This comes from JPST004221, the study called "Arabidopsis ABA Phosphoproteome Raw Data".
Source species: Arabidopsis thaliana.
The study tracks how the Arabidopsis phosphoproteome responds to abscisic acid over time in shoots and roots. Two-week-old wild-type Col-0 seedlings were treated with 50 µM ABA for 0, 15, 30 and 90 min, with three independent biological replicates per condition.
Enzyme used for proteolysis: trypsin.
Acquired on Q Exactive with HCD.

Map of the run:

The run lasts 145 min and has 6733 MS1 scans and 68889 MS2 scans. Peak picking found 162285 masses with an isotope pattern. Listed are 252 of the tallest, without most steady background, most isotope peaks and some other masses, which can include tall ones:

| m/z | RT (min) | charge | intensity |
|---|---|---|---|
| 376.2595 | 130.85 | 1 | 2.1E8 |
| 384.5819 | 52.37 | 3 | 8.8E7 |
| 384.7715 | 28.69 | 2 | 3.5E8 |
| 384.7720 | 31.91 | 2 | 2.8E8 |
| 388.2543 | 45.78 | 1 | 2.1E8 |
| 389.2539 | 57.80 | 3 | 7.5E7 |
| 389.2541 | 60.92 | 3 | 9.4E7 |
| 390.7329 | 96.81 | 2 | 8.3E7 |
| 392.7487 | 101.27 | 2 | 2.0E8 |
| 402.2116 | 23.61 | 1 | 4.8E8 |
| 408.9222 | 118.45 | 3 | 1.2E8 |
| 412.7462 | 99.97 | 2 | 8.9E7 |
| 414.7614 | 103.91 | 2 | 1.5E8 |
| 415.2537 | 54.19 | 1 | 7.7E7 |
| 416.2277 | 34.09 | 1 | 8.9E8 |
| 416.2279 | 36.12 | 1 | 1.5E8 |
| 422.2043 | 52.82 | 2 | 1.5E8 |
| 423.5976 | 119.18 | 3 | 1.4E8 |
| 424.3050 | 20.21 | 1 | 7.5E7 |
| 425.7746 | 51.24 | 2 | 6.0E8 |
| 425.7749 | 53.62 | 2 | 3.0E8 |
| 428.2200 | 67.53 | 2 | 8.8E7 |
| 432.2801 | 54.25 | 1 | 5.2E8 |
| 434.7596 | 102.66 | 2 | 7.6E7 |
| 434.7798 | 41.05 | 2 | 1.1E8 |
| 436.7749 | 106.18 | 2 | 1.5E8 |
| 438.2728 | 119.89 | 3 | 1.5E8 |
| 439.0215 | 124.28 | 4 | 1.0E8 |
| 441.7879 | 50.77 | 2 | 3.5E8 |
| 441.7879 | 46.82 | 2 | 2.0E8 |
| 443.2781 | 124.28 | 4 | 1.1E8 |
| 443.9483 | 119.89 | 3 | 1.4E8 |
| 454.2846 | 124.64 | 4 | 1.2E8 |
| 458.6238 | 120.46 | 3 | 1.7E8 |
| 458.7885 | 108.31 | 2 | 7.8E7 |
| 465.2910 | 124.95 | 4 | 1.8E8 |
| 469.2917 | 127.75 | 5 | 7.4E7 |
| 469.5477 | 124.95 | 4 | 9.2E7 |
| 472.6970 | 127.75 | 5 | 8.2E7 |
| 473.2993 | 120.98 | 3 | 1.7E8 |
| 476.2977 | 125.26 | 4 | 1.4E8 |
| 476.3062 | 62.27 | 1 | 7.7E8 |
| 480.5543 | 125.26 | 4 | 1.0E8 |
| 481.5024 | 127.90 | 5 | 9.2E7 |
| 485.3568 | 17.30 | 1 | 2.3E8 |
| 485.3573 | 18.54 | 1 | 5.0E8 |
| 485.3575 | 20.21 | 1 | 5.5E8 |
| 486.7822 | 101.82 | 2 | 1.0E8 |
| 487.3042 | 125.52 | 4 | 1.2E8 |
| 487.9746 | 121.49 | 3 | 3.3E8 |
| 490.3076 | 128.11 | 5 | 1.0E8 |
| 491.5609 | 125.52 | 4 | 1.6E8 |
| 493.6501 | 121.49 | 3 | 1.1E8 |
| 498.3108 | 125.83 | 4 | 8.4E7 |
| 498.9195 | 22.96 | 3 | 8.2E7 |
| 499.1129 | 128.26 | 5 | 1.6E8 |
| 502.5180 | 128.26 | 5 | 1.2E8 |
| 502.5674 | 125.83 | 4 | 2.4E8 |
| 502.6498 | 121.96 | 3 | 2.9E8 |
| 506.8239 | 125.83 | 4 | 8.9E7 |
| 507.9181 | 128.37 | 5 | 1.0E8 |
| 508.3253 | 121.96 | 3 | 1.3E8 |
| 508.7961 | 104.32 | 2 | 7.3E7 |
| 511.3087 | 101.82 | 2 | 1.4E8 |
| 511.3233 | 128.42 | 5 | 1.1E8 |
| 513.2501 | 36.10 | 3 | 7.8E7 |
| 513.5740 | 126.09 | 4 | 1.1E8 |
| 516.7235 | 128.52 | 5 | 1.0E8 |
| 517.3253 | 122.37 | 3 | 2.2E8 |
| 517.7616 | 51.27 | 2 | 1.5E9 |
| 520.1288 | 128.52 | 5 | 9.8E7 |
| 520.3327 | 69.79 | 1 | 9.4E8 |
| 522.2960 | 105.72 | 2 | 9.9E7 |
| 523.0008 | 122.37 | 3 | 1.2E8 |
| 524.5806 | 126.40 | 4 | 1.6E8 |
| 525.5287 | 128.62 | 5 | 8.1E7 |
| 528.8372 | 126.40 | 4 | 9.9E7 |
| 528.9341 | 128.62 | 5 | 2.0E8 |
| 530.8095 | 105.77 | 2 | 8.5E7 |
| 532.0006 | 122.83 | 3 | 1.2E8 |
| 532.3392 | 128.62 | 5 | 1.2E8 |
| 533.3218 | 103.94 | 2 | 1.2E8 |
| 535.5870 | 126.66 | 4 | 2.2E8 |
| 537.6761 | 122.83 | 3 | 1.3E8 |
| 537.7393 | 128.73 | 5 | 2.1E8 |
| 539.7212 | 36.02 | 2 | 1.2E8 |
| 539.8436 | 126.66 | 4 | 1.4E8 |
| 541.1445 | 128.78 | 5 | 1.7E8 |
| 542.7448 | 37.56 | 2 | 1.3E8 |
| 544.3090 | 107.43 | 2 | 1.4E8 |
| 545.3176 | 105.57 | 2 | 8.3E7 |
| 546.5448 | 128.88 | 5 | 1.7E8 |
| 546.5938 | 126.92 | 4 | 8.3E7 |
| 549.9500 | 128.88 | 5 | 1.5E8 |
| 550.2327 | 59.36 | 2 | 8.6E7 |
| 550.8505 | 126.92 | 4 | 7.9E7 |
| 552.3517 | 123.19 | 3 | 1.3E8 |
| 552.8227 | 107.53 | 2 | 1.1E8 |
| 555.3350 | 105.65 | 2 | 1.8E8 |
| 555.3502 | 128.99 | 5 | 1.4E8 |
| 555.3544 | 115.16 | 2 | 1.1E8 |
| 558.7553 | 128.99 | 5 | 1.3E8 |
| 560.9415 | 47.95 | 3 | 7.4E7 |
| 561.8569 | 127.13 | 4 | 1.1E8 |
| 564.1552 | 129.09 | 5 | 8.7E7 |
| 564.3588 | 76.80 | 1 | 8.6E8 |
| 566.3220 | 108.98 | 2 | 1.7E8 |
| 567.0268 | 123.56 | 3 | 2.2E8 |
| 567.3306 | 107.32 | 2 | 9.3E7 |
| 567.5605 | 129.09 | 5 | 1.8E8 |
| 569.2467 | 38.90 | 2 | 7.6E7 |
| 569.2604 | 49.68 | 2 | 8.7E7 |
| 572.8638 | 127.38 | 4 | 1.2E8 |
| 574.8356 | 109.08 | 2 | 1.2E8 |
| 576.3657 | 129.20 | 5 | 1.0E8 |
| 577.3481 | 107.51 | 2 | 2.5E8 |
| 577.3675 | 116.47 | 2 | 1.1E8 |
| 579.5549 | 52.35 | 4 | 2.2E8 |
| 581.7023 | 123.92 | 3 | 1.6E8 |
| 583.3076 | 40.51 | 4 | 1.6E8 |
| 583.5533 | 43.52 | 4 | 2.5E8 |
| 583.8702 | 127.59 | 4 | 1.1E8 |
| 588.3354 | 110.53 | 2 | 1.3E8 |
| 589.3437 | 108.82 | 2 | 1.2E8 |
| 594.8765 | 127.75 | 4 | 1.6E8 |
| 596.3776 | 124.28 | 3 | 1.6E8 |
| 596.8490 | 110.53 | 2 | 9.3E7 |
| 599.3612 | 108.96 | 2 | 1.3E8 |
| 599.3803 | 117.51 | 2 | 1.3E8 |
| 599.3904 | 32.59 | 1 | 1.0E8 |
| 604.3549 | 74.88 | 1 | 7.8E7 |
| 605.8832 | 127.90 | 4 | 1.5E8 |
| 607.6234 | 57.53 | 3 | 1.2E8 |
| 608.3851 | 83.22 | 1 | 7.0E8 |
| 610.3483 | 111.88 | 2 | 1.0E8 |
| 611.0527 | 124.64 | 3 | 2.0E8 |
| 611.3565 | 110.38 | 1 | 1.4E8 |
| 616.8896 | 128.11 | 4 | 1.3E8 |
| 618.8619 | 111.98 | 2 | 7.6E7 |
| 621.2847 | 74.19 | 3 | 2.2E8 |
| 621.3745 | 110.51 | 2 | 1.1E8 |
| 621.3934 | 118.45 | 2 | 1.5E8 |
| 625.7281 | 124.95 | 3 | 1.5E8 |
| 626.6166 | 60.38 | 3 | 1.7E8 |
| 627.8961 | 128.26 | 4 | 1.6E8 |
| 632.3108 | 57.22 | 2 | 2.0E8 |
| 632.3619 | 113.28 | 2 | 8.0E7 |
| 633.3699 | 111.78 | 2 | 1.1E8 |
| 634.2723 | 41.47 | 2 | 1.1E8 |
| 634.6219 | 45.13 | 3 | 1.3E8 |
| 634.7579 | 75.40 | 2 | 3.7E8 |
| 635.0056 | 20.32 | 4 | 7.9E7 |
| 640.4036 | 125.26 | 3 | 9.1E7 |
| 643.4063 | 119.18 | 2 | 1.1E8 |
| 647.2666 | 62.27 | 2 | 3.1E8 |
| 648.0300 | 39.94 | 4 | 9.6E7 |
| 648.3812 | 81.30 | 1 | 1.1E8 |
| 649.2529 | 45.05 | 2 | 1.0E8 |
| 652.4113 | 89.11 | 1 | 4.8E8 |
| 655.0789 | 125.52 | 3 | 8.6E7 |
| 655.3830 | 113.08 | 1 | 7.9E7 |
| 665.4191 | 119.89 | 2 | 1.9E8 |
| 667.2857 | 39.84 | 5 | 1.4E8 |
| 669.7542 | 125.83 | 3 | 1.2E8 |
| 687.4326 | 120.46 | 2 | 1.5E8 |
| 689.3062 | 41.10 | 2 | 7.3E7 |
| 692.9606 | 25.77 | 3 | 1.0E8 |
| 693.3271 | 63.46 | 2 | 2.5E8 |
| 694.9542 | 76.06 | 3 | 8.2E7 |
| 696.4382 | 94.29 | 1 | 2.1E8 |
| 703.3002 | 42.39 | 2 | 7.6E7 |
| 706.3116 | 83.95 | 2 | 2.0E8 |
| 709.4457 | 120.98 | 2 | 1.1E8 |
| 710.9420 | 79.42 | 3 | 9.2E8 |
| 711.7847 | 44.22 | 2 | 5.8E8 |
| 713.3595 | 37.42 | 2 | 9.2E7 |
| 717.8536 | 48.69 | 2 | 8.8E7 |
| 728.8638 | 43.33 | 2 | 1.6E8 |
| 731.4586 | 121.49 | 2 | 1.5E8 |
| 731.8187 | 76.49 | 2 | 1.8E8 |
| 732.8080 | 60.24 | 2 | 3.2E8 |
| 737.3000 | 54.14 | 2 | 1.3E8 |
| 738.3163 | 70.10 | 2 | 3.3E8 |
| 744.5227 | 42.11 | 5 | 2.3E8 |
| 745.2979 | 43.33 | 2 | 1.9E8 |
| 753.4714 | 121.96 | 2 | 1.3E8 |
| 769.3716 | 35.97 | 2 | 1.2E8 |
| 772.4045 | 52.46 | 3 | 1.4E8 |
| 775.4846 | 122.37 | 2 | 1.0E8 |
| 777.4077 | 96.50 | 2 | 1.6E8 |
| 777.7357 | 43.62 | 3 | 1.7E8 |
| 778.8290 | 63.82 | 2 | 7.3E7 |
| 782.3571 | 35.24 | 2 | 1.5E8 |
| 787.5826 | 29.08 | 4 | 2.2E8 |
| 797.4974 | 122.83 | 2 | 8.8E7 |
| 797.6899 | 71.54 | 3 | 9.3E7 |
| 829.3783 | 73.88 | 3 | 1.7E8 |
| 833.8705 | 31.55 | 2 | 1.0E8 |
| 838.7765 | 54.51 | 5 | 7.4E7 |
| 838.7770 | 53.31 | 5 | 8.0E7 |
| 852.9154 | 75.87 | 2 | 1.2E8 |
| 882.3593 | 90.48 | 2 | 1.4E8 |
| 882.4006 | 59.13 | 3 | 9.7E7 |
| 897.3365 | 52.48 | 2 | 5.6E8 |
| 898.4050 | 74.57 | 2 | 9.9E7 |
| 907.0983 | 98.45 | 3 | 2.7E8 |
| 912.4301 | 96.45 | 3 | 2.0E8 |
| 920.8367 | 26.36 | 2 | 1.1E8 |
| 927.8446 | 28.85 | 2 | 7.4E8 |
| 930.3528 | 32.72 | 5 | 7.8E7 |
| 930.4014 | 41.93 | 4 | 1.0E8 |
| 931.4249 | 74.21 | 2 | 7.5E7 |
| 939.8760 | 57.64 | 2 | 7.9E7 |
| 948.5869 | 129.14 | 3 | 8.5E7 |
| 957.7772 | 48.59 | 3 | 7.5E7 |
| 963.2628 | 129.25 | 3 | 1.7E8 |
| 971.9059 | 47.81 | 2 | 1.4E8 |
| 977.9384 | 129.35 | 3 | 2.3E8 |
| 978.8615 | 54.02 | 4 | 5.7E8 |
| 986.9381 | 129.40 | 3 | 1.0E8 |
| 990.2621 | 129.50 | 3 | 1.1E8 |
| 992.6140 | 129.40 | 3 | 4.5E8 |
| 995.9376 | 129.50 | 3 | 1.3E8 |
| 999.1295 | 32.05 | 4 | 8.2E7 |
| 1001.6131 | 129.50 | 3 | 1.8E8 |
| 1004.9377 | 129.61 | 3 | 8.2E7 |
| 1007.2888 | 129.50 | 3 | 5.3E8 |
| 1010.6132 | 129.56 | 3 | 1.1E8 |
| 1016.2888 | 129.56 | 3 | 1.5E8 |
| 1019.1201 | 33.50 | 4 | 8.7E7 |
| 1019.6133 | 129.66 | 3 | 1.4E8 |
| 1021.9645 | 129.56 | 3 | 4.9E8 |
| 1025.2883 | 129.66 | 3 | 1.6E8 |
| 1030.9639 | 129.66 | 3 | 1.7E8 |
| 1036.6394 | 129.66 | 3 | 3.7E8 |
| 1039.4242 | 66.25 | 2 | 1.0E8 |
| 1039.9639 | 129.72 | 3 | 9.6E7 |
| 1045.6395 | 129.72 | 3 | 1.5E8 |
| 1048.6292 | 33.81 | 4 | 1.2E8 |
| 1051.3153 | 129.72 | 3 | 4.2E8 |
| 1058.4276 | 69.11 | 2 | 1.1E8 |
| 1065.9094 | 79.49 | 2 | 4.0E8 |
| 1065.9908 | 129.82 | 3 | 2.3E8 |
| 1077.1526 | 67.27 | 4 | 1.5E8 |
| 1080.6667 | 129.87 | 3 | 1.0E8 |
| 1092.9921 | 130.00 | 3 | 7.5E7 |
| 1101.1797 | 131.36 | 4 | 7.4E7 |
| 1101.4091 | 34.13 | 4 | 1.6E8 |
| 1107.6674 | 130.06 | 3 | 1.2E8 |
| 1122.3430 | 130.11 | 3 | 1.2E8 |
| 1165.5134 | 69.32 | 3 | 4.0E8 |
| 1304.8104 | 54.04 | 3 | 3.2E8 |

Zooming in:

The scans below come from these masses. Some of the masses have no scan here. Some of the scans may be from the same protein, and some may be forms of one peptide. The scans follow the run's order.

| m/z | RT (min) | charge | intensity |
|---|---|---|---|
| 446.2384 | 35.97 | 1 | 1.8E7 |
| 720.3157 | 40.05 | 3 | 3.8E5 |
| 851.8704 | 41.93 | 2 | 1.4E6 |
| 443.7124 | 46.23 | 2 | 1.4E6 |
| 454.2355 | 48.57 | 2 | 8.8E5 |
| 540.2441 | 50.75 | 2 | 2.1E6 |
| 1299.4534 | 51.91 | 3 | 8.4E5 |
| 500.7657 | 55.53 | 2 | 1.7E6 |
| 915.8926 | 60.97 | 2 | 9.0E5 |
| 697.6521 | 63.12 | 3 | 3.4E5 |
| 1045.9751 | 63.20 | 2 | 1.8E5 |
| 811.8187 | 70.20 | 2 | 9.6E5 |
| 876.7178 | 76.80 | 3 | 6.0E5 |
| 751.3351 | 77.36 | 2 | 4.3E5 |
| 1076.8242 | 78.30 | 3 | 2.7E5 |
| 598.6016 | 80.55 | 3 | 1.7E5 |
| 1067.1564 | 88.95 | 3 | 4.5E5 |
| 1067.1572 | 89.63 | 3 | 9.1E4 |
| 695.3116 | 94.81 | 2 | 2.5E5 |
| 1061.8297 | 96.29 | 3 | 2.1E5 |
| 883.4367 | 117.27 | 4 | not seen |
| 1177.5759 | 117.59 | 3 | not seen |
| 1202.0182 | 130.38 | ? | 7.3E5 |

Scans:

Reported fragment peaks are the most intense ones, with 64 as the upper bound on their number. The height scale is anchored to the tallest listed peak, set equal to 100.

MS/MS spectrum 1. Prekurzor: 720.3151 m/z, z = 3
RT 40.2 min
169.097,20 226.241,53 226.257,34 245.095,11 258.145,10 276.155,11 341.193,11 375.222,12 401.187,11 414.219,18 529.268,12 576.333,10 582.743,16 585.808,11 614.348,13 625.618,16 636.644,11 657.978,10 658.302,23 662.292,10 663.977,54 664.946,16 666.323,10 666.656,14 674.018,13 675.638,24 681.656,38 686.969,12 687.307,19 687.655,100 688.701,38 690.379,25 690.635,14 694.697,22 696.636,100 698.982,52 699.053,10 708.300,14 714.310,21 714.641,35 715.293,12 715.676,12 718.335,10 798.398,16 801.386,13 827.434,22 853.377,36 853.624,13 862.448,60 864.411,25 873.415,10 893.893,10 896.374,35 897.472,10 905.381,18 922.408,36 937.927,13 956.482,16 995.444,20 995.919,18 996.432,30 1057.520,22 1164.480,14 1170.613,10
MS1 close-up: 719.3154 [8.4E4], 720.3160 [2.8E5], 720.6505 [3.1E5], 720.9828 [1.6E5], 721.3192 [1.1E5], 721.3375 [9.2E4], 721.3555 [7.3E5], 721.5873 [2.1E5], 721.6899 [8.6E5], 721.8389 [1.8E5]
Annotation: 169.10 = b2, 258.15 = y3-NH3, 414.22 = y8^2, 529.27 = y10^2, 576.33 = y6, 585.81 = y11^2, 687.66 = precursor-H3PO4^3, 690.38 = y7, 696.64 = y20^3, 698.98 = precursor-CH4SO^3, 714.31 = precursor-H2O^3, 714.64 = precursor-NH3^3, 801.39 = y16-H3PO4^2, 827.43 = y8, 873.42 = y18-H3PO4^2, 893.89 = y17^2, 922.41 = y18^2, 956.48 = y9, 995.44 = y20-H3PO4^2, 995.92 = y19^2, 1057.52 = y10, 1170.61 = y11
Match: APM(ox)GSSS(ph)SSTLTEHNSLTGAK, outside chance; alternatively APM(ox)GSS(ph)SSSTLTEHNSLTGAK, outside chance; alternatively APM(ox)GSSSS(ph)STLTEHNSLTGAK, outside chance; alternatively APM(ox)GSSSSS(ph)TLTEHNSLTGAK, outside chance
Positional isomers that this scan does not fully resolve.

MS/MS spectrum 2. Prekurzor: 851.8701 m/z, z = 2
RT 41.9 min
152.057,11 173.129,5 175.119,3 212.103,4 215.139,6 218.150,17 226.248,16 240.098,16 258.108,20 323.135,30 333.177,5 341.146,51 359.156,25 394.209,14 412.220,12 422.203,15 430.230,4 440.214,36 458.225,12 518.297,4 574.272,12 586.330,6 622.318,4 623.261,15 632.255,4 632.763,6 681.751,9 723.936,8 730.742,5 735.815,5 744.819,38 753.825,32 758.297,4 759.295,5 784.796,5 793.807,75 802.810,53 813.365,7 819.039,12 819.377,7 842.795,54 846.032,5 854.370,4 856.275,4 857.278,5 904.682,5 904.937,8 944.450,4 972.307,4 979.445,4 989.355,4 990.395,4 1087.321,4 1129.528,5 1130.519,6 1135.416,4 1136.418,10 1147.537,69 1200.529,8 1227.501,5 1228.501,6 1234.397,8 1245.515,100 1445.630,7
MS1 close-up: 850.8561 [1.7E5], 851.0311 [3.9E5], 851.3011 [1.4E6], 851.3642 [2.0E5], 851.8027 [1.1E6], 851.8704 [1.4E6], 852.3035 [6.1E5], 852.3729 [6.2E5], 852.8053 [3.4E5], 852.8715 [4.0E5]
Annotation: 240.10 = b2-H2O, 258.11 = b2, 341.15 = b3-H2O, 359.16 = b3, 430.23 = a4, 440.21 = b4-H2O, 458.23 = b4, 574.27 = y11-H3PO4^2, 622.32 = y6-H3PO4, 623.26 = y11^2, 979.45 = y9-H3PO4, 1147.54 = y11-H3PO4, 1227.50 = y11-H2O, 1228.50 = y11-H2O iso1, 1245.52 = y11, 1445.63 = y13
Match: EQTVPANNETSAS(ph)FK, uncertain; alternatively EQTVPANNETS(ph)ASFK, outside chance; alternatively EQTVPANNET(ph)SASFK, outside chance
Positional isomers that this scan does not fully resolve.

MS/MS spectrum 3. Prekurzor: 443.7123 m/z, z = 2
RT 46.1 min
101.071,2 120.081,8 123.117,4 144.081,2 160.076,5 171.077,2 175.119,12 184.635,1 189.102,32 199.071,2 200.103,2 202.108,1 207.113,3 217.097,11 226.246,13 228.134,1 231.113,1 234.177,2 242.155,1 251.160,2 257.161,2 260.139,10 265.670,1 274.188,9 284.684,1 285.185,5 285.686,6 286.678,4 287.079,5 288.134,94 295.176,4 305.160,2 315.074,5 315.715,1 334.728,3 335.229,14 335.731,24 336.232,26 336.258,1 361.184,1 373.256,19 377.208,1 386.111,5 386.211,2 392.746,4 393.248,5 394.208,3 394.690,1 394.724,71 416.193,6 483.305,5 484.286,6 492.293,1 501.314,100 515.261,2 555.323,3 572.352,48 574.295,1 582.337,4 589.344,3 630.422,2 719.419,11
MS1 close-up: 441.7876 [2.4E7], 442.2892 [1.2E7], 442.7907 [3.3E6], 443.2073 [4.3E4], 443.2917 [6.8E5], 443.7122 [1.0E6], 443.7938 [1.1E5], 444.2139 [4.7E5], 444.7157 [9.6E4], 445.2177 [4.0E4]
Annotation: 101.07 = immonium Q, 120.08 = immonium F, 175.12 = y1, 200.10 = internal AQ, 217.10 = b2-H3PO4, 228.13 = internal QV, 251.16 = y4^2, 257.16 = y2-NH3, 274.19 = y2, 286.68 = y5^2, 287.08 = a2, 288.13 = b3-H3PO4, 315.07 = b2, 373.26 = y3, 386.11 = b3, 394.72 = precursor-H3PO4^2, 416.19 = b4-H3PO4, 483.31 = y4-H2O, 484.29 = y4-NH3, 501.31 = y4, 515.26 = b5-H3PO4, 555.32 = y5-NH3, 572.35 = y5, 719.42 = y6
Match: S(ph)FAQVVR, secure

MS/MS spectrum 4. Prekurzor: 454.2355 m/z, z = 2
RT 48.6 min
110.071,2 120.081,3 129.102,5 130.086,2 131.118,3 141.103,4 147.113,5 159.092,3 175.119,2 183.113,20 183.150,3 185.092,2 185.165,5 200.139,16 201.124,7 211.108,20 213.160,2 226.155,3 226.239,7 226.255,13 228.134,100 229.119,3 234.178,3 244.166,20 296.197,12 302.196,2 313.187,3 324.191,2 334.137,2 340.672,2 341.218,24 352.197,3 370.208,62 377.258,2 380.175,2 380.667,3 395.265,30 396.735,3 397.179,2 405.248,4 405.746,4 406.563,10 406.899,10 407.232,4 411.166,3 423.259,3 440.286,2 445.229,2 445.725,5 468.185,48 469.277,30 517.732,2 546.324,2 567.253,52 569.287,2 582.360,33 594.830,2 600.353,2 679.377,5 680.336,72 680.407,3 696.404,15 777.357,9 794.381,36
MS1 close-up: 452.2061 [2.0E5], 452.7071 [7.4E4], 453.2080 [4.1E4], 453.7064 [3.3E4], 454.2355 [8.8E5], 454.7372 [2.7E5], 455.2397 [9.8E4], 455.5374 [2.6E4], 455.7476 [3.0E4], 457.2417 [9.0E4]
Annotation: 129.10 = y1-H2O, 130.09 = y1-NH3, 147.11 = y1, 185.17 = internal LV-CO, 200.14 = a2, 211.11 = b2-NH3, 213.16 = internal LV, 226.16 = y2-H2O, 228.13 = b2, 244.17 = y2, 313.19 = y3-H3PO4, 324.19 = b3-NH3, 340.67 = y6^2, 341.22 = b3, 370.21 = y4-H3PO4, 405.25 = precursor-H3PO4^2, 405.75 = precursor-H3PO4^2 iso1, 411.17 = y3, 423.26 = b4-NH3, 440.29 = b4, 445.23 = precursor-H2O^2, 445.73 = precursor-NH3^2, 468.19 = y4, 469.28 = y5-H3PO4, 567.25 = y5, 582.36 = y6-H3PO4, 680.34 = y6, 696.40 = y7-H3PO4, 777.36 = y7-NH3, 794.38 = y7
Match: LNLVGS(ph)PK, secure

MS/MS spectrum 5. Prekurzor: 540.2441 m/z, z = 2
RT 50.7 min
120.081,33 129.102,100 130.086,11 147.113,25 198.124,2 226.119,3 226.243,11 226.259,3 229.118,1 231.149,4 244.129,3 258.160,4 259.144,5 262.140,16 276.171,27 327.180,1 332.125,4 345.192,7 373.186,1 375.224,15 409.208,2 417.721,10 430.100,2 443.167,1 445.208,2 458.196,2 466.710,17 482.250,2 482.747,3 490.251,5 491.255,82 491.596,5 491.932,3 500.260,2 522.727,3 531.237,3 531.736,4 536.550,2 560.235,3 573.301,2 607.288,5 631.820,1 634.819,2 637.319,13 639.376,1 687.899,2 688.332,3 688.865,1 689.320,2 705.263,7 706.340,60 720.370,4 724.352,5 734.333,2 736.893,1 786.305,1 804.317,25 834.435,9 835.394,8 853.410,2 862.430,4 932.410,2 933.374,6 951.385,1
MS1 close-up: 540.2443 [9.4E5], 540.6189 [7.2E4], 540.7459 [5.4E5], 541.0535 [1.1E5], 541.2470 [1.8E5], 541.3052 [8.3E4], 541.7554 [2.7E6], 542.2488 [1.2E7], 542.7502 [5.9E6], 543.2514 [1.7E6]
Annotation: 120.08 = immonium F, 129.10 = y1-H2O, 130.09 = y1-NH3, 147.11 = y1, 229.12 = internal DL, 244.13 = y2-H2O, 258.16 = b2-H2O, 259.14 = b2-NH3, 262.14 = y2, 276.17 = b2, 345.19 = b3-H3PO4, 375.22 = y3, 417.72 = y7-H3PO4^2, 430.10 = internal S(ph)FD, 443.17 = b3, 458.20 = y7-NH3^2, 466.71 = y7^2, 490.25 = y4, 491.26 = precursor-H3PO4^2, 531.24 = precursor-H2O^2, 531.74 = precursor-NH3^2, 607.29 = b5-H3PO4, 637.32 = y5, 705.26 = b5, 706.34 = y6-H3PO4, 720.37 = b6-H3PO4, 786.31 = y6-H2O, 804.32 = y6, 834.44 = y7-H3PO4, 835.39 = b7-H3PO4, 932.41 = y7, 933.37 = b7
Match: FKS(ph)FDLDK, secure

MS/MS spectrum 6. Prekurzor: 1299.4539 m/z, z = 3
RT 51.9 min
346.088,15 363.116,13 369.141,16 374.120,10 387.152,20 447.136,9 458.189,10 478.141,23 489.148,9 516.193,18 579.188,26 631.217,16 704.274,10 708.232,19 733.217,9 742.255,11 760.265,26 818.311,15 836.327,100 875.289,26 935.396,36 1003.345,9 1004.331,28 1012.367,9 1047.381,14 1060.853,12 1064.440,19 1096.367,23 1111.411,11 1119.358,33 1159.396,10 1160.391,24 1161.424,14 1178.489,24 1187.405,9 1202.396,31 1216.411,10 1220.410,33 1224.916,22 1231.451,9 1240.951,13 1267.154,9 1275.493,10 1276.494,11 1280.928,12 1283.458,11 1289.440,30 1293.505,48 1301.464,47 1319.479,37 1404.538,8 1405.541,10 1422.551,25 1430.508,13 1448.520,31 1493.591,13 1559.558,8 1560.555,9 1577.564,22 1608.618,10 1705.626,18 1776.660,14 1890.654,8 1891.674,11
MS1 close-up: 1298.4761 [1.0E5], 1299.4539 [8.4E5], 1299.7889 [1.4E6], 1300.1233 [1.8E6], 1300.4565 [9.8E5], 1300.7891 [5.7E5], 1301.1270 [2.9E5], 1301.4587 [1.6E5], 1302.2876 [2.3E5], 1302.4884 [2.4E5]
Annotation: 346.09 = y3-NH3, 363.12 = y3, 369.14 = b4-H2O, 374.12 = internal DEE, 387.15 = b4, 447.14 = internal TDDD, 458.19 = internal EEQA, 478.14 = y4, 489.15 = internal DEED, 516.19 = b5, 579.19 = y5, 631.22 = b6, 708.23 = y6, 742.26 = b7-H2O, 760.27 = b7, 818.31 = y7-H2O, 836.33 = y7, 875.29 = b8, 935.40 = y8, 1003.35 = y17^2, 1004.33 = b9, 1047.38 = y19-H3PO4^2, 1060.85 = y18^2, 1064.44 = y9, 1096.37 = y19^2, 1111.41 = y20-H3PO4^2, 1119.36 = b10, 1160.39 = y20^2, 1178.49 = y10, 1202.40 = b11-H2O, 1216.41 = y21-NH3^2, 1220.41 = b11, 1224.92 = y21^2, 1275.49 = y11-H2O, 1276.49 = y11-NH3, 1280.93 = y22-NH3^2, 1289.44 = y22^2, 1293.51 = y11, 1301.46 = b12-H2O, 1319.48 = b12, 1404.54 = y12-H2O, 1405.54 = y12-NH3, 1422.55 = y12, 1430.51 = b13-H2O, 1448.52 = b13, 1493.59 = y13, 1559.56 = b14-H2O, 1560.56 = b14-H2O iso1, 1577.56 = b14, 1608.62 = y14, 1705.63 = b15, 1776.66 = b16, 1890.65 = y16, 1891.67 = b17
Match: AADEEDEDEDTVEEQADDS(ph)DDAEDNEVKETDDDN, secure

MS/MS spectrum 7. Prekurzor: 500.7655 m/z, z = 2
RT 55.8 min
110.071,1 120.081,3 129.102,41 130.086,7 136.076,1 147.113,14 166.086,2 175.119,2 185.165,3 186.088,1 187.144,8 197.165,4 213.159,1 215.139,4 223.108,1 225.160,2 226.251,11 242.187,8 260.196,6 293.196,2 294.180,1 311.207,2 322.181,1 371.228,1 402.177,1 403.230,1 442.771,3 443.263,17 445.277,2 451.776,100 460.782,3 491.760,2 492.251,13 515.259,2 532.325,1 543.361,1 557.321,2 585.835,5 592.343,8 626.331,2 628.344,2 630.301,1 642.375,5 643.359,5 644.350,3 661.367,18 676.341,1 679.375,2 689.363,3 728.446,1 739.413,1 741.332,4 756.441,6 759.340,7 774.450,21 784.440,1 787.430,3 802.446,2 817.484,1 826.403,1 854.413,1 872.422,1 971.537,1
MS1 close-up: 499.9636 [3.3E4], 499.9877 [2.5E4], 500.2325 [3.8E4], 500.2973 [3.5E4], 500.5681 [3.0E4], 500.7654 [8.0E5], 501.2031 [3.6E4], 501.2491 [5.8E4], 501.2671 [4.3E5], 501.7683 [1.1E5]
Annotation: 120.08 = immonium F, 129.10 = y1-H2O, 130.09 = y1-NH3, 147.11 = y1, 186.09 = internal GQ, 225.16 = b2-NH3, 242.19 = b2, 260.20 = y2, 311.21 = b3-H3PO4, 322.18 = b6-H3PO4^2, 371.23 = y3-NH3, 445.28 = y4, 451.78 = precursor-H3PO4^2, 491.76 = precursor-H2O^2, 492.25 = precursor-NH3^2, 592.34 = y5, 643.36 = b6-H3PO4, 661.37 = y6-H3PO4, 741.33 = b6, 756.44 = b7-H3PO4, 759.34 = y6, 774.45 = y7-H3PO4, 854.41 = b7, 872.42 = y7
Match: KIS(ph)FGQLK, secure

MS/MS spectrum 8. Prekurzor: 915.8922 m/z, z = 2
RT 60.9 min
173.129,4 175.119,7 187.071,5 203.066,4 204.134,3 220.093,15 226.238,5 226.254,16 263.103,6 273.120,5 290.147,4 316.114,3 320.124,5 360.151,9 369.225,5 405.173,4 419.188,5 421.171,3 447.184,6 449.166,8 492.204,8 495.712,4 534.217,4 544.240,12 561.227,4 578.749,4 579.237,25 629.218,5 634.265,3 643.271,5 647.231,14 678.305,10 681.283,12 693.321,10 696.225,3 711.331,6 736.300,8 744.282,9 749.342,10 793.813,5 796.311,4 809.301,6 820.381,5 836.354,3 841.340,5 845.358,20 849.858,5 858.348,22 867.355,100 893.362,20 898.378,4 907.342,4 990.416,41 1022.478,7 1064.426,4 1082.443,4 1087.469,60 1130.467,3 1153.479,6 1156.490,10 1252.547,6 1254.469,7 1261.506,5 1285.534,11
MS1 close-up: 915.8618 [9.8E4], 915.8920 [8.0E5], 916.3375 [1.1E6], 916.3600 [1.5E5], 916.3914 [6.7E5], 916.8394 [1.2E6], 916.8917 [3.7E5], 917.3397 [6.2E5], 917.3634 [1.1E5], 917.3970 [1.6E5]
Annotation: 203.07 = y2-NH3, 220.09 = y2, 405.17 = y4, 492.20 = y5, 561.23 = y6-H2O, 579.24 = y6, 678.31 = y7, 696.23 = b7, 711.33 = b8-H3PO4, 749.34 = y8, 809.30 = b8, 820.38 = y9, 1022.48 = y11, 1064.43 = b11-H2O, 1082.44 = b11, 1153.48 = b12, 1252.55 = b13
Match: ASSS(ph)PDAITTAAVSSGQSN, favoured; alternatively ASS(ph)SPDAITTAAVSSGQSN, outside chance; alternatively AS(ph)SSPDAITTAAVSSGQSN, outside chance
Positional isomers that this scan does not fully resolve.

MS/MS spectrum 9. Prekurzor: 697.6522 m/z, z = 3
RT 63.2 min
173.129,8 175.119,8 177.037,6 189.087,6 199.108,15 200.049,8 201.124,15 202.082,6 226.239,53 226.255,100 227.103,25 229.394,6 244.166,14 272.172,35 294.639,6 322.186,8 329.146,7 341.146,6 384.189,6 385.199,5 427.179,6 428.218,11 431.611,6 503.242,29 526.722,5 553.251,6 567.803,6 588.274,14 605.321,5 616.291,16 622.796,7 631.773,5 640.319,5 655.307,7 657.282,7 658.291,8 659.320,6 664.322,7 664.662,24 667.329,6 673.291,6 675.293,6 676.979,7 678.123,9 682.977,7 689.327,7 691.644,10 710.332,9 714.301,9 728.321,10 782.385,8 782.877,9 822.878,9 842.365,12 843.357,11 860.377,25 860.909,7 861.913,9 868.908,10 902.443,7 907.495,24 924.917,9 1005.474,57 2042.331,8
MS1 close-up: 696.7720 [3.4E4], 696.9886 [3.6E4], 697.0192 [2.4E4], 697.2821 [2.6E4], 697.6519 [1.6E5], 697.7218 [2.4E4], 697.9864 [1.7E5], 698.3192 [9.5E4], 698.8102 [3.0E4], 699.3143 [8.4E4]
Annotation: 175.12 = y1, 272.17 = y2, 341.15 = internal NPE, 384.19 = b4-H2O, 503.24 = y8^2, 616.29 = y10^2, 657.28 = b7-H2O, 675.29 = b7, 691.64 = precursor-H2O^3, 728.32 = b8-H2O, 842.37 = b9-H2O, 843.36 = b9-NH3, 860.38 = b9, 907.50 = y8-H3PO4, 1005.47 = y8
Match: QTTAEGSANPEPDQILS(ph)PR, probable

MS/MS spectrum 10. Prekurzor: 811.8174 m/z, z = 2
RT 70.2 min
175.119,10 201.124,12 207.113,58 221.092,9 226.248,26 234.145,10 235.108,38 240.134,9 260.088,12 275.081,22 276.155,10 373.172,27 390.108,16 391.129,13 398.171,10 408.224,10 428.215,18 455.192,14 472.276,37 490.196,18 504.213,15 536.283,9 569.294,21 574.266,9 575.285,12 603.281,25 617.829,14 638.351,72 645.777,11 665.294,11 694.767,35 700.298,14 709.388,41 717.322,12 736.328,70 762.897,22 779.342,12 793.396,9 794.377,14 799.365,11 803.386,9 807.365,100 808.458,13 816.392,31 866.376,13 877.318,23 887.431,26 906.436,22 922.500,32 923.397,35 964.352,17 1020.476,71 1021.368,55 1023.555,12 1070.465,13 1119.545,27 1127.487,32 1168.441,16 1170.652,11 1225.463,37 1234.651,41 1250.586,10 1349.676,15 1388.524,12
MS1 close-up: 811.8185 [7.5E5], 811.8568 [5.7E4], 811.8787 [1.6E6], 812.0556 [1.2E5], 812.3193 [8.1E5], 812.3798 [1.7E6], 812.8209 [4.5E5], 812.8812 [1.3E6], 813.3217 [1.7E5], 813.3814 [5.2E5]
Annotation: 175.12 = y1, 207.11 = a2, 235.11 = b2, 398.17 = b3, 455.19 = b4, 645.78 = y12-H3PO4^2, 694.77 = y12^2, 779.34 = y7-H3PO4, 866.38 = y8-H3PO4, 877.32 = y7, 923.40 = y9-H3PO4, 964.35 = y8, 1021.37 = y9, 1070.47 = y10-H3PO4, 1127.49 = y11-H3PO4, 1168.44 = y10, 1225.46 = y11, 1388.52 = y12
Match: SFYGFGSGSNS(ph)YNR, favoured; alternatively SFYGFGSGS(ph)NSYNR, outside chance
Positional isomers that this scan does not fully resolve.
Likely co-fragmented peptide: NC(cam)DPNGPLM(ox)LYVSK (2+), giving 234.15 = y2, 275.08 = b2, 390.11 = b3, 1023.56 = y9, 1234.65 = y11, 1349.68 = y12

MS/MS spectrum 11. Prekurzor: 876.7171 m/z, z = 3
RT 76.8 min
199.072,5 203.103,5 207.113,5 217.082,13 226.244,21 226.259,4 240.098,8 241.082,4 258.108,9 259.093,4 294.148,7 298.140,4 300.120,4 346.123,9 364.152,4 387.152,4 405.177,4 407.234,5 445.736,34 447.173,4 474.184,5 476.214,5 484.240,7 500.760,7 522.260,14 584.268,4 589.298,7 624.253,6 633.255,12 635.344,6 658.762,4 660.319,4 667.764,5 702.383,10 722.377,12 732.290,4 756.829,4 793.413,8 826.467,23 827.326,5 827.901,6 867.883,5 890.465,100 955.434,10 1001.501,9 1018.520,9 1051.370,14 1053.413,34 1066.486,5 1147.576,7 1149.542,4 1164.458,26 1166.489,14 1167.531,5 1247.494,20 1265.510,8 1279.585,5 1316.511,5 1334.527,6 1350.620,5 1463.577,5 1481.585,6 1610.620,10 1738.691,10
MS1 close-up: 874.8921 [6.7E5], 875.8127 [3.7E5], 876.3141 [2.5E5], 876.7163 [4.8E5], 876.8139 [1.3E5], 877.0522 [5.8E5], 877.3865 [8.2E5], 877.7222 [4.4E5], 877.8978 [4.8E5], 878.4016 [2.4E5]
Annotation: 199.07 = internal SE-H2O, 203.10 = internal TT, 217.08 = internal SE, 240.10 = internal EQ-H2O, 241.08 = internal EE-H2O, 258.11 = internal EQ, 259.09 = internal EE, 294.15 = y2, 298.14 = b3-H2O, 346.12 = internal SEE, 387.15 = internal EEQ, 407.23 = y3, 445.74 = y8^2, 447.17 = internal TSEE, 474.18 = internal SEEQ, 484.24 = internal PASLD, 500.76 = y9-H2O^2, 522.26 = y4, 584.27 = b11-H3PO4^2, 624.25 = b11-H2O^2, 633.26 = b11^2, 635.34 = y5, 667.76 = b12-H2O^2, 722.38 = y6, 732.29 = b13-H2O^2, 756.83 = b14-H3PO4^2, 793.41 = y7, 826.47 = y8-CH4SO, 890.47 = y8, 1001.50 = y9-NH3, 1018.52 = y9, 1051.37 = b9, 1066.49 = b10-H3PO4, 1147.58 = y10, 1164.46 = b10, 1167.53 = b11-H3PO4, 1247.49 = b11-H2O, 1265.51 = b11, 1334.53 = b12-H2O, 1463.58 = b13-H2O, 1481.59 = b13, 1610.62 = b14, 1738.69 = b15
Match: (ac)-ATTQSHTS(ph)DLTSEEQPASLDIM(ox)K, outside chance; alternatively (ac)-ATTQS(ph)HTSDLTSEEQPASLDIM(ox)K, outside chance; alternatively (ac)-ATTQSHT(ph)SDLTSEEQPASLDIM(ox)K, outside chance; alternatively (ac)-ATT(ph)QSHTSDLTSEEQPASLDIM(ox)K, outside chance
Positional isomers that this scan does not fully resolve.

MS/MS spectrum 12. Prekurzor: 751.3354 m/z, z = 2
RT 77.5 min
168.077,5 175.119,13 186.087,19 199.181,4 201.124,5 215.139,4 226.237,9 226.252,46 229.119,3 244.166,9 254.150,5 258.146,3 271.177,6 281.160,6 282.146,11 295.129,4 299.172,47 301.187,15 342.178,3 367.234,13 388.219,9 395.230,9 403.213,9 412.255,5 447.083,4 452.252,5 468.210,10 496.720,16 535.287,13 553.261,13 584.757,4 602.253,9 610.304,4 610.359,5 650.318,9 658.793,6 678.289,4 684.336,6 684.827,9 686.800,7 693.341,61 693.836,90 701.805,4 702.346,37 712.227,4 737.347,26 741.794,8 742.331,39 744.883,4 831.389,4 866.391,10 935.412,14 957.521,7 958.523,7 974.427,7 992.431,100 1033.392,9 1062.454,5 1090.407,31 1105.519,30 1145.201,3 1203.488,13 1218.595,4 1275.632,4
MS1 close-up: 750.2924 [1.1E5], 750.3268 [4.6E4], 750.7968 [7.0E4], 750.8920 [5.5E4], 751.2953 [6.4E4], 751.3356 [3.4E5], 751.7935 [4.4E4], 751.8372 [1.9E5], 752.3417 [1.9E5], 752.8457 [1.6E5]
Annotation: 168.08 = b2-H2O, 186.09 = b2, 244.17 = y2, 271.18 = a3, 281.16 = b3-H2O, 282.15 = b3-NH3, 299.17 = b3, 301.19 = y3, 388.22 = y4, 395.23 = b4-NH3, 412.26 = b4, 452.25 = b5-NH3, 468.21 = y9-H3PO4^2, 496.72 = y10-H3PO4^2, 535.29 = y5, 553.26 = y11-H3PO4^2, 602.25 = y11^2, 650.32 = y6, 658.79 = y12^2, 702.35 = precursor-H3PO4^2, 737.35 = y7, 742.33 = precursor-H2O^2, 866.39 = y8, 935.41 = y9-H3PO4, 992.43 = y10-H3PO4, 1033.39 = y9, 1090.41 = y10, 1105.52 = y11-H3PO4, 1203.49 = y11, 1218.60 = y12-H3PO4, 1275.63 = y13-H3PO4
Match: QGLLGS(ph)ESDFSGPK, secure

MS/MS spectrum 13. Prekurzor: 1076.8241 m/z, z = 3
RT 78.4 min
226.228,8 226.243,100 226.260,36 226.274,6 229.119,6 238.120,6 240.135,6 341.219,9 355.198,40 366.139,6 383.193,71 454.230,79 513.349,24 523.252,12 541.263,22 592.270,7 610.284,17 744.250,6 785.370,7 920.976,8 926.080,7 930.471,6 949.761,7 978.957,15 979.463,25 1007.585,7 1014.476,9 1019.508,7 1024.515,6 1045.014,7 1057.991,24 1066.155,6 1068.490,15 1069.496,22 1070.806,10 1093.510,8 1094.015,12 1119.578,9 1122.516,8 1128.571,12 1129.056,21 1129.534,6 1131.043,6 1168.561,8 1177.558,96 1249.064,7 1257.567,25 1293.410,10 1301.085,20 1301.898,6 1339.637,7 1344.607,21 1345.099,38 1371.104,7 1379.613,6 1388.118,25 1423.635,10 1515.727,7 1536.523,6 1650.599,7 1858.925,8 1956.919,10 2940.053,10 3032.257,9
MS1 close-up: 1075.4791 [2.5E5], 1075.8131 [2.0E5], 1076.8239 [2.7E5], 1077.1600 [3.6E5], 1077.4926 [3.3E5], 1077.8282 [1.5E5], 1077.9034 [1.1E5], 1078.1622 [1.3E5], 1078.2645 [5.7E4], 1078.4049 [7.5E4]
Annotation: 240.14 = internal PAA, 355.20 = a4, 383.19 = b4, 454.23 = b5, 513.35 = y4, 523.25 = b6-H2O, 541.26 = b6, 610.28 = b7-H2O, 978.96 = y17^2, 979.46 = y17^2 iso1, 1014.48 = y18^2, 1024.52 = y8, 1057.99 = y19^2, 1093.51 = y20^2, 1094.02 = y20^2 iso1, 1122.52 = y9-NH3, 1128.57 = y22-H3PO4^2, 1168.56 = y22-H2O^2, 1177.56 = y22^2, 1249.06 = y23-NH3^2, 1257.57 = y23^2, 1301.09 = y24^2, 1344.61 = y25^2, 1345.10 = y25^2 iso1, 1379.61 = y26-NH3^2, 1388.12 = y26^2, 1423.64 = y27^2, 1515.73 = y12, 1858.93 = y17-H3PO4, 1956.92 = y17
Match: (pyro)-QTAVASSSC(cam)PAASAPASADFTQDTQTT(ph)PIRK, uncertain; alternatively (pyro)-QTAVASSSC(cam)PAASAPASADFTQDTQT(ph)TPIRK, outside chance; alternatively (pyro)-QTAVASSSC(cam)PAASAPASADFTQDT(ph)QTTPIRK, outside chance
Positional isomers that this scan does not fully resolve.

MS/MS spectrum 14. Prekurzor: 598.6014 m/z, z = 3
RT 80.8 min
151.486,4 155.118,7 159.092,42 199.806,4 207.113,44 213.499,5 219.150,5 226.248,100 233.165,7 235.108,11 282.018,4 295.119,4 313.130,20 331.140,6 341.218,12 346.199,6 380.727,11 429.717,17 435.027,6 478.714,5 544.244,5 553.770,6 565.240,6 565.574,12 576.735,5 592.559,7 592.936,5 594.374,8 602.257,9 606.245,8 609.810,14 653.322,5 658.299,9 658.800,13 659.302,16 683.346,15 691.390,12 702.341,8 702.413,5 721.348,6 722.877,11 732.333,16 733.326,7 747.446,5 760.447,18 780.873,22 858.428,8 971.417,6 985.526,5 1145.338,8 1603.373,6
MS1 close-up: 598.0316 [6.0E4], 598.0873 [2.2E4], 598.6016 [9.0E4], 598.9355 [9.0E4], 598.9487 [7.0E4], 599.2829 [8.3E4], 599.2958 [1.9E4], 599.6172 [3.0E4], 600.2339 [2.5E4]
Annotation: 159.09 = immonium W, 313.13 = b3-H2O, 331.14 = b3, 341.22 = y3, 380.73 = y7-H3PO4^2, 429.72 = y7^2, 478.71 = y8-NH3^2, 594.37 = y5, 602.26 = y10^2, 609.81 = y11-H3PO4^2, 658.80 = y11^2, 659.30 = y11^2 iso1, 683.35 = y12-H3PO4^2, 732.33 = y12^2, 760.45 = y7-H3PO4, 858.43 = y7
Match: GSWFLDDDPS(ph)PRPPK, probable

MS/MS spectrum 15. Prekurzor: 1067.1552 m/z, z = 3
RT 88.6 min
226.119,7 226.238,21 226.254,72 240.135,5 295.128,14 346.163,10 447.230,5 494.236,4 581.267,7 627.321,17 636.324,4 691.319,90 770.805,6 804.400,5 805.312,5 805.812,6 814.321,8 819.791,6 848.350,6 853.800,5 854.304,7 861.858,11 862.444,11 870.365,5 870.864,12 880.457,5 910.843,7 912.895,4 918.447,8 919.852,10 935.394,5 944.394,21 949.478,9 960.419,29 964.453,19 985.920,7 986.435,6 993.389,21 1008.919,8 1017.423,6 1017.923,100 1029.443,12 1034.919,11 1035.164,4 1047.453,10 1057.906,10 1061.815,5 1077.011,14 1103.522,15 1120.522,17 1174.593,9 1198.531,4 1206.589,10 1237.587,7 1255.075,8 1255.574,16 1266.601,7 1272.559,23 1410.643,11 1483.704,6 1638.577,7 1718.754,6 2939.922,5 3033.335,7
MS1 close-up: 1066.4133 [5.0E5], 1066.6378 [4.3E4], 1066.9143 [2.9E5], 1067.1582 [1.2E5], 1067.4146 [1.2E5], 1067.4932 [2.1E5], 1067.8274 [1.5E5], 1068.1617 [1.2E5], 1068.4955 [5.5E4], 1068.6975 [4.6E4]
Annotation: 346.16 = y6^2, 447.23 = y4, 494.24 = b5-H2O, 581.27 = b6-H3PO4, 627.32 = y6-CH4SO, 636.32 = b13-H3PO4^2, 691.32 = y6, 804.40 = y7, 862.44 = b9-H3PO4, 918.45 = y8, 949.48 = b10-H3PO4, 960.42 = b9, 964.45 = y18^2, 1029.44 = b10-H2O, 1047.45 = b10, 1077.01 = y20^2, 1103.52 = y10, 1120.52 = y21^2, 1174.59 = b12-H3PO4, 1198.53 = b23^2, 1255.08 = b24^2, 1255.57 = b24^2 iso1, 1266.60 = y11, 1272.56 = b12, 1410.64 = y13
Match: HSSSIS(ph)PALSPQPLGSYGSYGQNIPM(ox)GSQR, uncertain; alternatively HSSS(ph)ISPALSPQPLGSYGSYGQNIPM(ox)GSQR, outside chance; alternatively HS(ph)SSISPALSPQPLGSYGSYGQNIPM(ox)GSQR, outside chance; alternatively HSS(ph)SISPALSPQPLGSYGSYGQNIPM(ox)GSQR, outside chance
Positional isomers that this scan does not fully resolve.

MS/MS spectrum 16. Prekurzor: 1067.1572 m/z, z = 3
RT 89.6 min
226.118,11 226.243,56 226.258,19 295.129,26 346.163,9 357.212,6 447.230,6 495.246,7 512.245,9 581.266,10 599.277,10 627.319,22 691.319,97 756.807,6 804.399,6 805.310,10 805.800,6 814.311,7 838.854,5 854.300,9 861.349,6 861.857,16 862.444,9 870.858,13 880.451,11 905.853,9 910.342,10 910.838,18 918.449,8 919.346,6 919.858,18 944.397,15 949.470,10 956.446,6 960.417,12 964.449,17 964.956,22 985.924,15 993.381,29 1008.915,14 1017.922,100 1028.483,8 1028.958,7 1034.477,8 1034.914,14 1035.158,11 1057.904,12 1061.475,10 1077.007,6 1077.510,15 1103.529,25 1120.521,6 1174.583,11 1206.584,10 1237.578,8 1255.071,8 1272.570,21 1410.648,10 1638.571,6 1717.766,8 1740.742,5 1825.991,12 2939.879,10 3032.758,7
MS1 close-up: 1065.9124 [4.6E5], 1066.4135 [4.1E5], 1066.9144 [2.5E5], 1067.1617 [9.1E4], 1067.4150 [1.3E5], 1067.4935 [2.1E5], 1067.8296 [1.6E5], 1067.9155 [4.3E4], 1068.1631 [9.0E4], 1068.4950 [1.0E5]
Annotation: 346.16 = y6^2, 447.23 = y4, 512.25 = b5, 581.27 = b6-H2O, 599.28 = b6, 627.32 = y6-CH4SO, 691.32 = y6, 804.40 = y7, 862.44 = b9-H2O, 880.45 = b9, 918.45 = y8, 949.47 = b10-H3PO4, 964.45 = y18^2, 964.96 = y18^2 iso1, 1028.48 = y19^2, 1061.48 = precursor-NH3^3, 1077.01 = y20^2, 1103.53 = y10, 1174.58 = b12-H3PO4, 1255.07 = b24^2, 1272.57 = b12, 1410.65 = y13, 1717.77 = y16
Match: HSSSISPALS(ph)PQPLGSYGSYGQNIPM(ox)GSQR, uncertain; alternatively HSSSIS(ph)PALSPQPLGSYGSYGQNIPM(ox)GSQR, uncertain
Positional isomers that this scan does not fully resolve.

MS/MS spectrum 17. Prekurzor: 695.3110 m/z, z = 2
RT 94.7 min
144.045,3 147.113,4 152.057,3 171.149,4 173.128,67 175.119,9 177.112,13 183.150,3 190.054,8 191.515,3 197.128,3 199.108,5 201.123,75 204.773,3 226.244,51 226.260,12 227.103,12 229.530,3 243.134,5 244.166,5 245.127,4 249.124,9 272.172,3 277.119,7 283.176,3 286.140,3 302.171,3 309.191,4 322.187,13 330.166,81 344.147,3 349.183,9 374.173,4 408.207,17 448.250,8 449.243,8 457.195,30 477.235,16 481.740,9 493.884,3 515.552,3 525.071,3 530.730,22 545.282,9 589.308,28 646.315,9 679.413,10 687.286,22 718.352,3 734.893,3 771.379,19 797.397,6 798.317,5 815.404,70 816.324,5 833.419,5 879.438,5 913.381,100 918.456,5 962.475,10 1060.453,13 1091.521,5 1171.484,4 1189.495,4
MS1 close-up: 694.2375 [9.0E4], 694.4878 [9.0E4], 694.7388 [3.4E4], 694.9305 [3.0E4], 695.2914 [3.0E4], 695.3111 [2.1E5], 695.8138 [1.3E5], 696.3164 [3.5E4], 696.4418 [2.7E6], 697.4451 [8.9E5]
Annotation: 173.13 = a2, 175.12 = y1, 199.11 = internal PT, 201.12 = b2, 227.10 = internal PE, 243.13 = internal LE, 245.13 = internal FP, 249.12 = internal EF-CO, 277.12 = internal EF, 302.17 = a3, 322.19 = y2, 330.17 = b3, 344.15 = y5^2, 374.17 = internal EFP, 408.21 = y7-H3PO4^2, 449.24 = a4, 457.20 = y7^2, 477.24 = b4, 481.74 = y8-H3PO4^2, 530.73 = y8^2, 589.31 = y5-H3PO4, 646.32 = precursor-H3PO4^2, 687.29 = y5, 718.35 = y6-H3PO4, 798.32 = y6-H2O, 815.40 = y7-H3PO4, 816.32 = y6, 913.38 = y7, 962.48 = y8-H3PO4, 1060.45 = y8, 1091.52 = y9-H3PO4, 1171.48 = y9-H2O, 1189.50 = y9
Match: SLEFPEPTS(ph)FR, favoured; alternatively SLEFPEPT(ph)SFR, outside chance
Positional isomers that this scan does not fully resolve.

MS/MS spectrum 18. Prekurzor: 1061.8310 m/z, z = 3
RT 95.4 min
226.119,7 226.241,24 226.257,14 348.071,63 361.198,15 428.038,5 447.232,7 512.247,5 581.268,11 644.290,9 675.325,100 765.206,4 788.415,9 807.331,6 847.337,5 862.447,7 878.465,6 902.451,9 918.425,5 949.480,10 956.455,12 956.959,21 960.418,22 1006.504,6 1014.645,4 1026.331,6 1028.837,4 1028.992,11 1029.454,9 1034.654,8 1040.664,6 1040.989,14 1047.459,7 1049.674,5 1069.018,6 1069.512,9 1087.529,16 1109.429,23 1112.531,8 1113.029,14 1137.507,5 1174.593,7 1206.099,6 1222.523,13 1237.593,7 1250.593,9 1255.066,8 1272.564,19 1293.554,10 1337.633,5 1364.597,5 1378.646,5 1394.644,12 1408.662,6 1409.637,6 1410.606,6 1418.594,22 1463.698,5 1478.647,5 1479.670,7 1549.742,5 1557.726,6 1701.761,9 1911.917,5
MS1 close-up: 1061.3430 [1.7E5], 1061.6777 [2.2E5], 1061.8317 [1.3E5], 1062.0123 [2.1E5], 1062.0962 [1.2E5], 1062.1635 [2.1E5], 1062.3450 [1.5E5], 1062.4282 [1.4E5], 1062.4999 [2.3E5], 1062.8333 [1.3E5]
Annotation: 226.12 = internal PQ, 447.23 = y4, 512.25 = b5, 581.27 = b6-H3PO4, 675.33 = y6, 788.42 = y7, 847.34 = b8, 862.45 = b9-H3PO4, 902.45 = y8, 949.48 = b10-H3PO4, 956.46 = y18^2, 956.96 = y18^2 iso1, 960.42 = b9, 1029.45 = b10-H2O, 1047.46 = b10, 1069.02 = y20^2, 1069.51 = y10-H2O, 1087.53 = y10, 1112.53 = y21^2, 1113.03 = y21^2 iso1, 1174.59 = b12-H3PO4, 1206.10 = b24-H3PO4^2, 1250.59 = y11, 1255.07 = b24^2, 1272.56 = b12, 1337.63 = y12, 1394.64 = y13, 1557.73 = y14, 1701.76 = y16, 1911.92 = y18
Match: HSSSIS(ph)PALSPQPLGSYGSYGQNIPMGSQR, probable

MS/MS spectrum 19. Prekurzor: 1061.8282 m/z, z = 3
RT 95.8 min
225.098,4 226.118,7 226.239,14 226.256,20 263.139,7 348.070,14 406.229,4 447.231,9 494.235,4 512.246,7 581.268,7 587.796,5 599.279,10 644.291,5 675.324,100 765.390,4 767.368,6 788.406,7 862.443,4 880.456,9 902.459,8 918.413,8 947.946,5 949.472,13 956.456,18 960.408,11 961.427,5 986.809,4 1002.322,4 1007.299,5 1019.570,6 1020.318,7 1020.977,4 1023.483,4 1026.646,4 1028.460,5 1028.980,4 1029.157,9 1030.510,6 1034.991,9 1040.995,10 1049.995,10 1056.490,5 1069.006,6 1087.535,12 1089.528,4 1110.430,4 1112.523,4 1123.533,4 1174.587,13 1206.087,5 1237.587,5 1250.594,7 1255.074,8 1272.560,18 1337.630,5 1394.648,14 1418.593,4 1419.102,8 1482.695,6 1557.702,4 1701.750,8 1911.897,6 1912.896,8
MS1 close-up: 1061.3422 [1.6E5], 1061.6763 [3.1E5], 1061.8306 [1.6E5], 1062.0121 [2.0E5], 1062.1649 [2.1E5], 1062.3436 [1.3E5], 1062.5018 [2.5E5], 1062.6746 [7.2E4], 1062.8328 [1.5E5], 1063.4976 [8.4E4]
The same precursor as scan 18 and at about the same time. A modification may sit on another residue here, which would move the fragments between the two sites. The peaks in common include that scan's y11, y12, y13, y14, y16, y18, y18^2 and y20^2.
Annotation: 225.10 = b2, 226.12 = internal PQ, 447.23 = y4, 494.24 = b5-H2O, 512.25 = b5, 581.27 = b6-H2O, 587.80 = b12-H3PO4^2, 599.28 = b6, 675.32 = y6, 767.37 = b8, 788.41 = y7, 862.44 = b9-H2O, 880.46 = b9, 902.46 = y8, 947.95 = y18-NH3^2, 949.47 = b10-H3PO4, 956.46 = y18^2, 1029.16 = precursor-H3PO4^3, 1030.51 = y9, 1069.01 = y20^2, 1087.54 = y10, 1174.59 = b12-H3PO4, 1206.09 = b24-H3PO4^2, 1250.59 = y11, 1255.07 = b24^2, 1272.56 = b12, 1337.63 = y12, 1394.65 = y13, 1482.70 = b14, 1557.70 = y14, 1701.75 = y16, 1911.90 = y18, 1912.90 = y18 iso1
Match: HSSSISPALS(ph)PQPLGSYGSYGQNIPMGSQR, secure

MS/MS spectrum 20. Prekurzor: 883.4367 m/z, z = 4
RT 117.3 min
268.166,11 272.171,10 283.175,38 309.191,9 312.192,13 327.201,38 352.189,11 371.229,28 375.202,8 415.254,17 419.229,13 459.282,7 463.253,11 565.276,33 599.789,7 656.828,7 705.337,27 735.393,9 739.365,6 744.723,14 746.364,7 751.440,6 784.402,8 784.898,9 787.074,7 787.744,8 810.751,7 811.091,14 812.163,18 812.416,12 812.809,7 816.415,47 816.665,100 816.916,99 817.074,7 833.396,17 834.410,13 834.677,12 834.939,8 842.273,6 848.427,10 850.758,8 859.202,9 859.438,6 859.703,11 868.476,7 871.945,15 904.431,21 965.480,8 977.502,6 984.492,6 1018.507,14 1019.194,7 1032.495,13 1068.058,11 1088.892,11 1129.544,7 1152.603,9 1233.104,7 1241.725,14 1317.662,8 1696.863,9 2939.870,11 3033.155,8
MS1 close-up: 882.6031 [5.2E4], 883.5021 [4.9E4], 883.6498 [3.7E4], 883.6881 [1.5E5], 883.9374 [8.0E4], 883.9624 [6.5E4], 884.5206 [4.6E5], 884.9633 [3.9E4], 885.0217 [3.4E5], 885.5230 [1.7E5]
Annotation: 268.17 = b3, 565.28 = y9^2, 599.79 = y10-H3PO4^2, 705.34 = y5, 833.40 = y6, 848.43 = y15-H3PO4^2, 904.43 = y7, 1032.50 = y8, 1129.54 = y9, 1152.60 = b24-H3PO4^2, 1317.66 = y25-H3PO4^2
Match: VAPLTGPYGLAGDFAGHLPSSILS(ph)PQAQGFYYR, probable

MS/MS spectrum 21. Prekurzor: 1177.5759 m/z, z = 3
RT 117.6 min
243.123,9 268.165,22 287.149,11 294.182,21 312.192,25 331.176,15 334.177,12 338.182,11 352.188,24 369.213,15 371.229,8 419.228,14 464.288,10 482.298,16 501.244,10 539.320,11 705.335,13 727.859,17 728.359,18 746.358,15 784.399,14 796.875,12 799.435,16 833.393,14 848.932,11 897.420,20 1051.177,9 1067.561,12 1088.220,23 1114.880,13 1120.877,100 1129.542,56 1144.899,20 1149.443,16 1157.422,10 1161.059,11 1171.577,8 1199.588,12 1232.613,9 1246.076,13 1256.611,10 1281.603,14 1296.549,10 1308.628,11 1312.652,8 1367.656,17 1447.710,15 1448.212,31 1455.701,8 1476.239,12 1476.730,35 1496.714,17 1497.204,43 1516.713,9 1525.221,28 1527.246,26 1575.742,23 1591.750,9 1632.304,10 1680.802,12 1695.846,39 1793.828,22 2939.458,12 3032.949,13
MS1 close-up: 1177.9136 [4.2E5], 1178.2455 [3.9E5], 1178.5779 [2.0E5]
The same neutral mass as scan 20, in a different charge state and at about the same time. The peaks in common include scan 20's b3, y5, y6 and y9.
Annotation: 268.17 = b3, 294.18 = internal PLT-H2O, 312.19 = internal PLT, 334.18 = internal YGL, 338.18 = y2, 369.21 = internal PLTG, 464.29 = b5-H2O, 482.30 = b5, 501.24 = y3, 539.32 = b6, 705.34 = y5, 799.44 = b8, 833.39 = y6, 897.42 = y15^2, 1120.88 = y31^3, 1129.54 = y9, 1171.58 = precursor-H2O^3, 1232.61 = y23-H3PO4^2, 1246.08 = y22^2, 1281.60 = y23^2, 1296.55 = y10, 1447.71 = y27-H3PO4^2, 1448.21 = y27-H3PO4^2 iso1, 1476.24 = y28-H3PO4^2, 1476.73 = y28-H3PO4^2 iso1, 1496.71 = y27^2, 1497.20 = y27^2 iso1, 1516.71 = y28-NH3^2, 1525.22 = y28^2, 1575.74 = y29^2, 1591.75 = y13-H2O, 1680.80 = y31^2, 1695.85 = y15-H3PO4, 1793.83 = y15
Match: VAPLTGPYGLAGDFAGHLPSSILS(ph)PQAQGFYYR, probable

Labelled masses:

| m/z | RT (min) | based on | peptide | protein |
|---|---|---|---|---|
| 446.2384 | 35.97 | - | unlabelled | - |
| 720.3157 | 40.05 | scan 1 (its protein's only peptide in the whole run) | APM(ox)GSSS(ph)SSTLTEHNSLTGAK (site uncertain) | SYP43 (rests on one peptide) |
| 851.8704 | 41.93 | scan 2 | EQTVPANNETSAS(ph)FK (site uncertain) | YTH domain-containing family protein (A0A384LL64) |
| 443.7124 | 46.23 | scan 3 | S(ph)FAQVVR | YTH domain-containing family protein (A0A384LL64) |
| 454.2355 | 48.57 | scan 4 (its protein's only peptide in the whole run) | LNLVGS(ph)PK | hypothetical protein (A0A654FC59) (rests on one peptide) |
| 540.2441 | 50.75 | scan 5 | FKS(ph)FDLDK | MEKK1 |
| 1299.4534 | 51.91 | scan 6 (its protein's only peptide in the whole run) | AADEEDEDEDTVEEQADDS(ph)DDAEDNEVKETDDDN | HMGB12 (rests on one peptide) |
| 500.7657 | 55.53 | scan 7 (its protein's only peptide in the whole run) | KIS(ph)FGQLK | At5g63710 (rests on one peptide) |
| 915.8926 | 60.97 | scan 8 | ASSS(ph)PDAITTAAVSSGQSN (site uncertain) | YTH domain-containing family protein (A0A384LL64) |
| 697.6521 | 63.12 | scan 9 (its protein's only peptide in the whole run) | QTTAEGSANPEPDQILS(ph)PR | PUP18 (rests on one peptide) |
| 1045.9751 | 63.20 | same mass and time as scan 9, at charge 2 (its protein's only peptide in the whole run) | QTTAEGSANPEPDQILS(ph)PR | PUP18 (rests on one peptide) |
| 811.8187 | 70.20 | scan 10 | SFYGFGSGSNS(ph)YNR (site uncertain) | YTH domain-containing family protein (A0A384LL64) |
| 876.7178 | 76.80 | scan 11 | (ac)-ATTQSHTS(ph)DLTSEEQPASLDIM(ox)K (site uncertain) | YTH domain-containing family protein (A0A384LL64) |
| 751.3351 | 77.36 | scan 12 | QGLLGS(ph)ESDFSGPK | TPS7 |
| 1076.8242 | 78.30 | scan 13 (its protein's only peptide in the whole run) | (pyro)-QTAVASSSC(cam)PAASAPASADFTQDTQTT(ph)PIRK (site uncertain) | NSE4A (rests on one peptide) |
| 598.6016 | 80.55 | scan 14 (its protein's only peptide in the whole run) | GSWFLDDDPS(ph)PRPPK | At5g19340 (Q6NM33) (rests on one peptide) |
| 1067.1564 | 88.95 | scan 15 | HSSSIS(ph)PALSPQPLGSYGSYGQNIPM(ox)GSQR (site uncertain) | YTH domain-containing family protein (A0A384LL64) |
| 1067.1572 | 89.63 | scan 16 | HSSSISPALS(ph)PQPLGSYGSYGQNIPM(ox)GSQR (site uncertain) | YTH domain-containing family protein (A0A384LL64) |
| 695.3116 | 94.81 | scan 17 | SLEFPEPTS(ph)FR (site uncertain) | MEKK1 |
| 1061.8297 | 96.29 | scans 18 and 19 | HSSSISPALS(ph)PQPLGSYGSYGQNIPMGSQR | YTH domain-containing family protein (A0A384LL64) |
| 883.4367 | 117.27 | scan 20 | VAPLTGPYGLAGDFAGHLPSSILS(ph)PQAQGFYYR | YTH domain-containing family protein (A0A384LL64) |
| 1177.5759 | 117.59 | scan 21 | VAPLTGPYGLAGDFAGHLPSSILS(ph)PQAQGFYYR | YTH domain-containing family protein (A0A384LL64) |
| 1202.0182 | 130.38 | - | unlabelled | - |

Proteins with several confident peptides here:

- Scans 2, 3, 8, 10, 11, 15, 16, 18, 19, 20 and 21: 7 peptides of YTH domain-containing family protein (At3g13060, A0A384LL64). These scans cover residues 2-39, 53-85, 244-273, 276-289, 599-605 and 616-634 of its 634 residues.
- Scans 5 and 17: 2 peptides of Mitogen-activated protein kinase kinase kinase 1 (MEKK1, Q39008). These scans cover residues 62-72 and 117-124 of its 608 residues.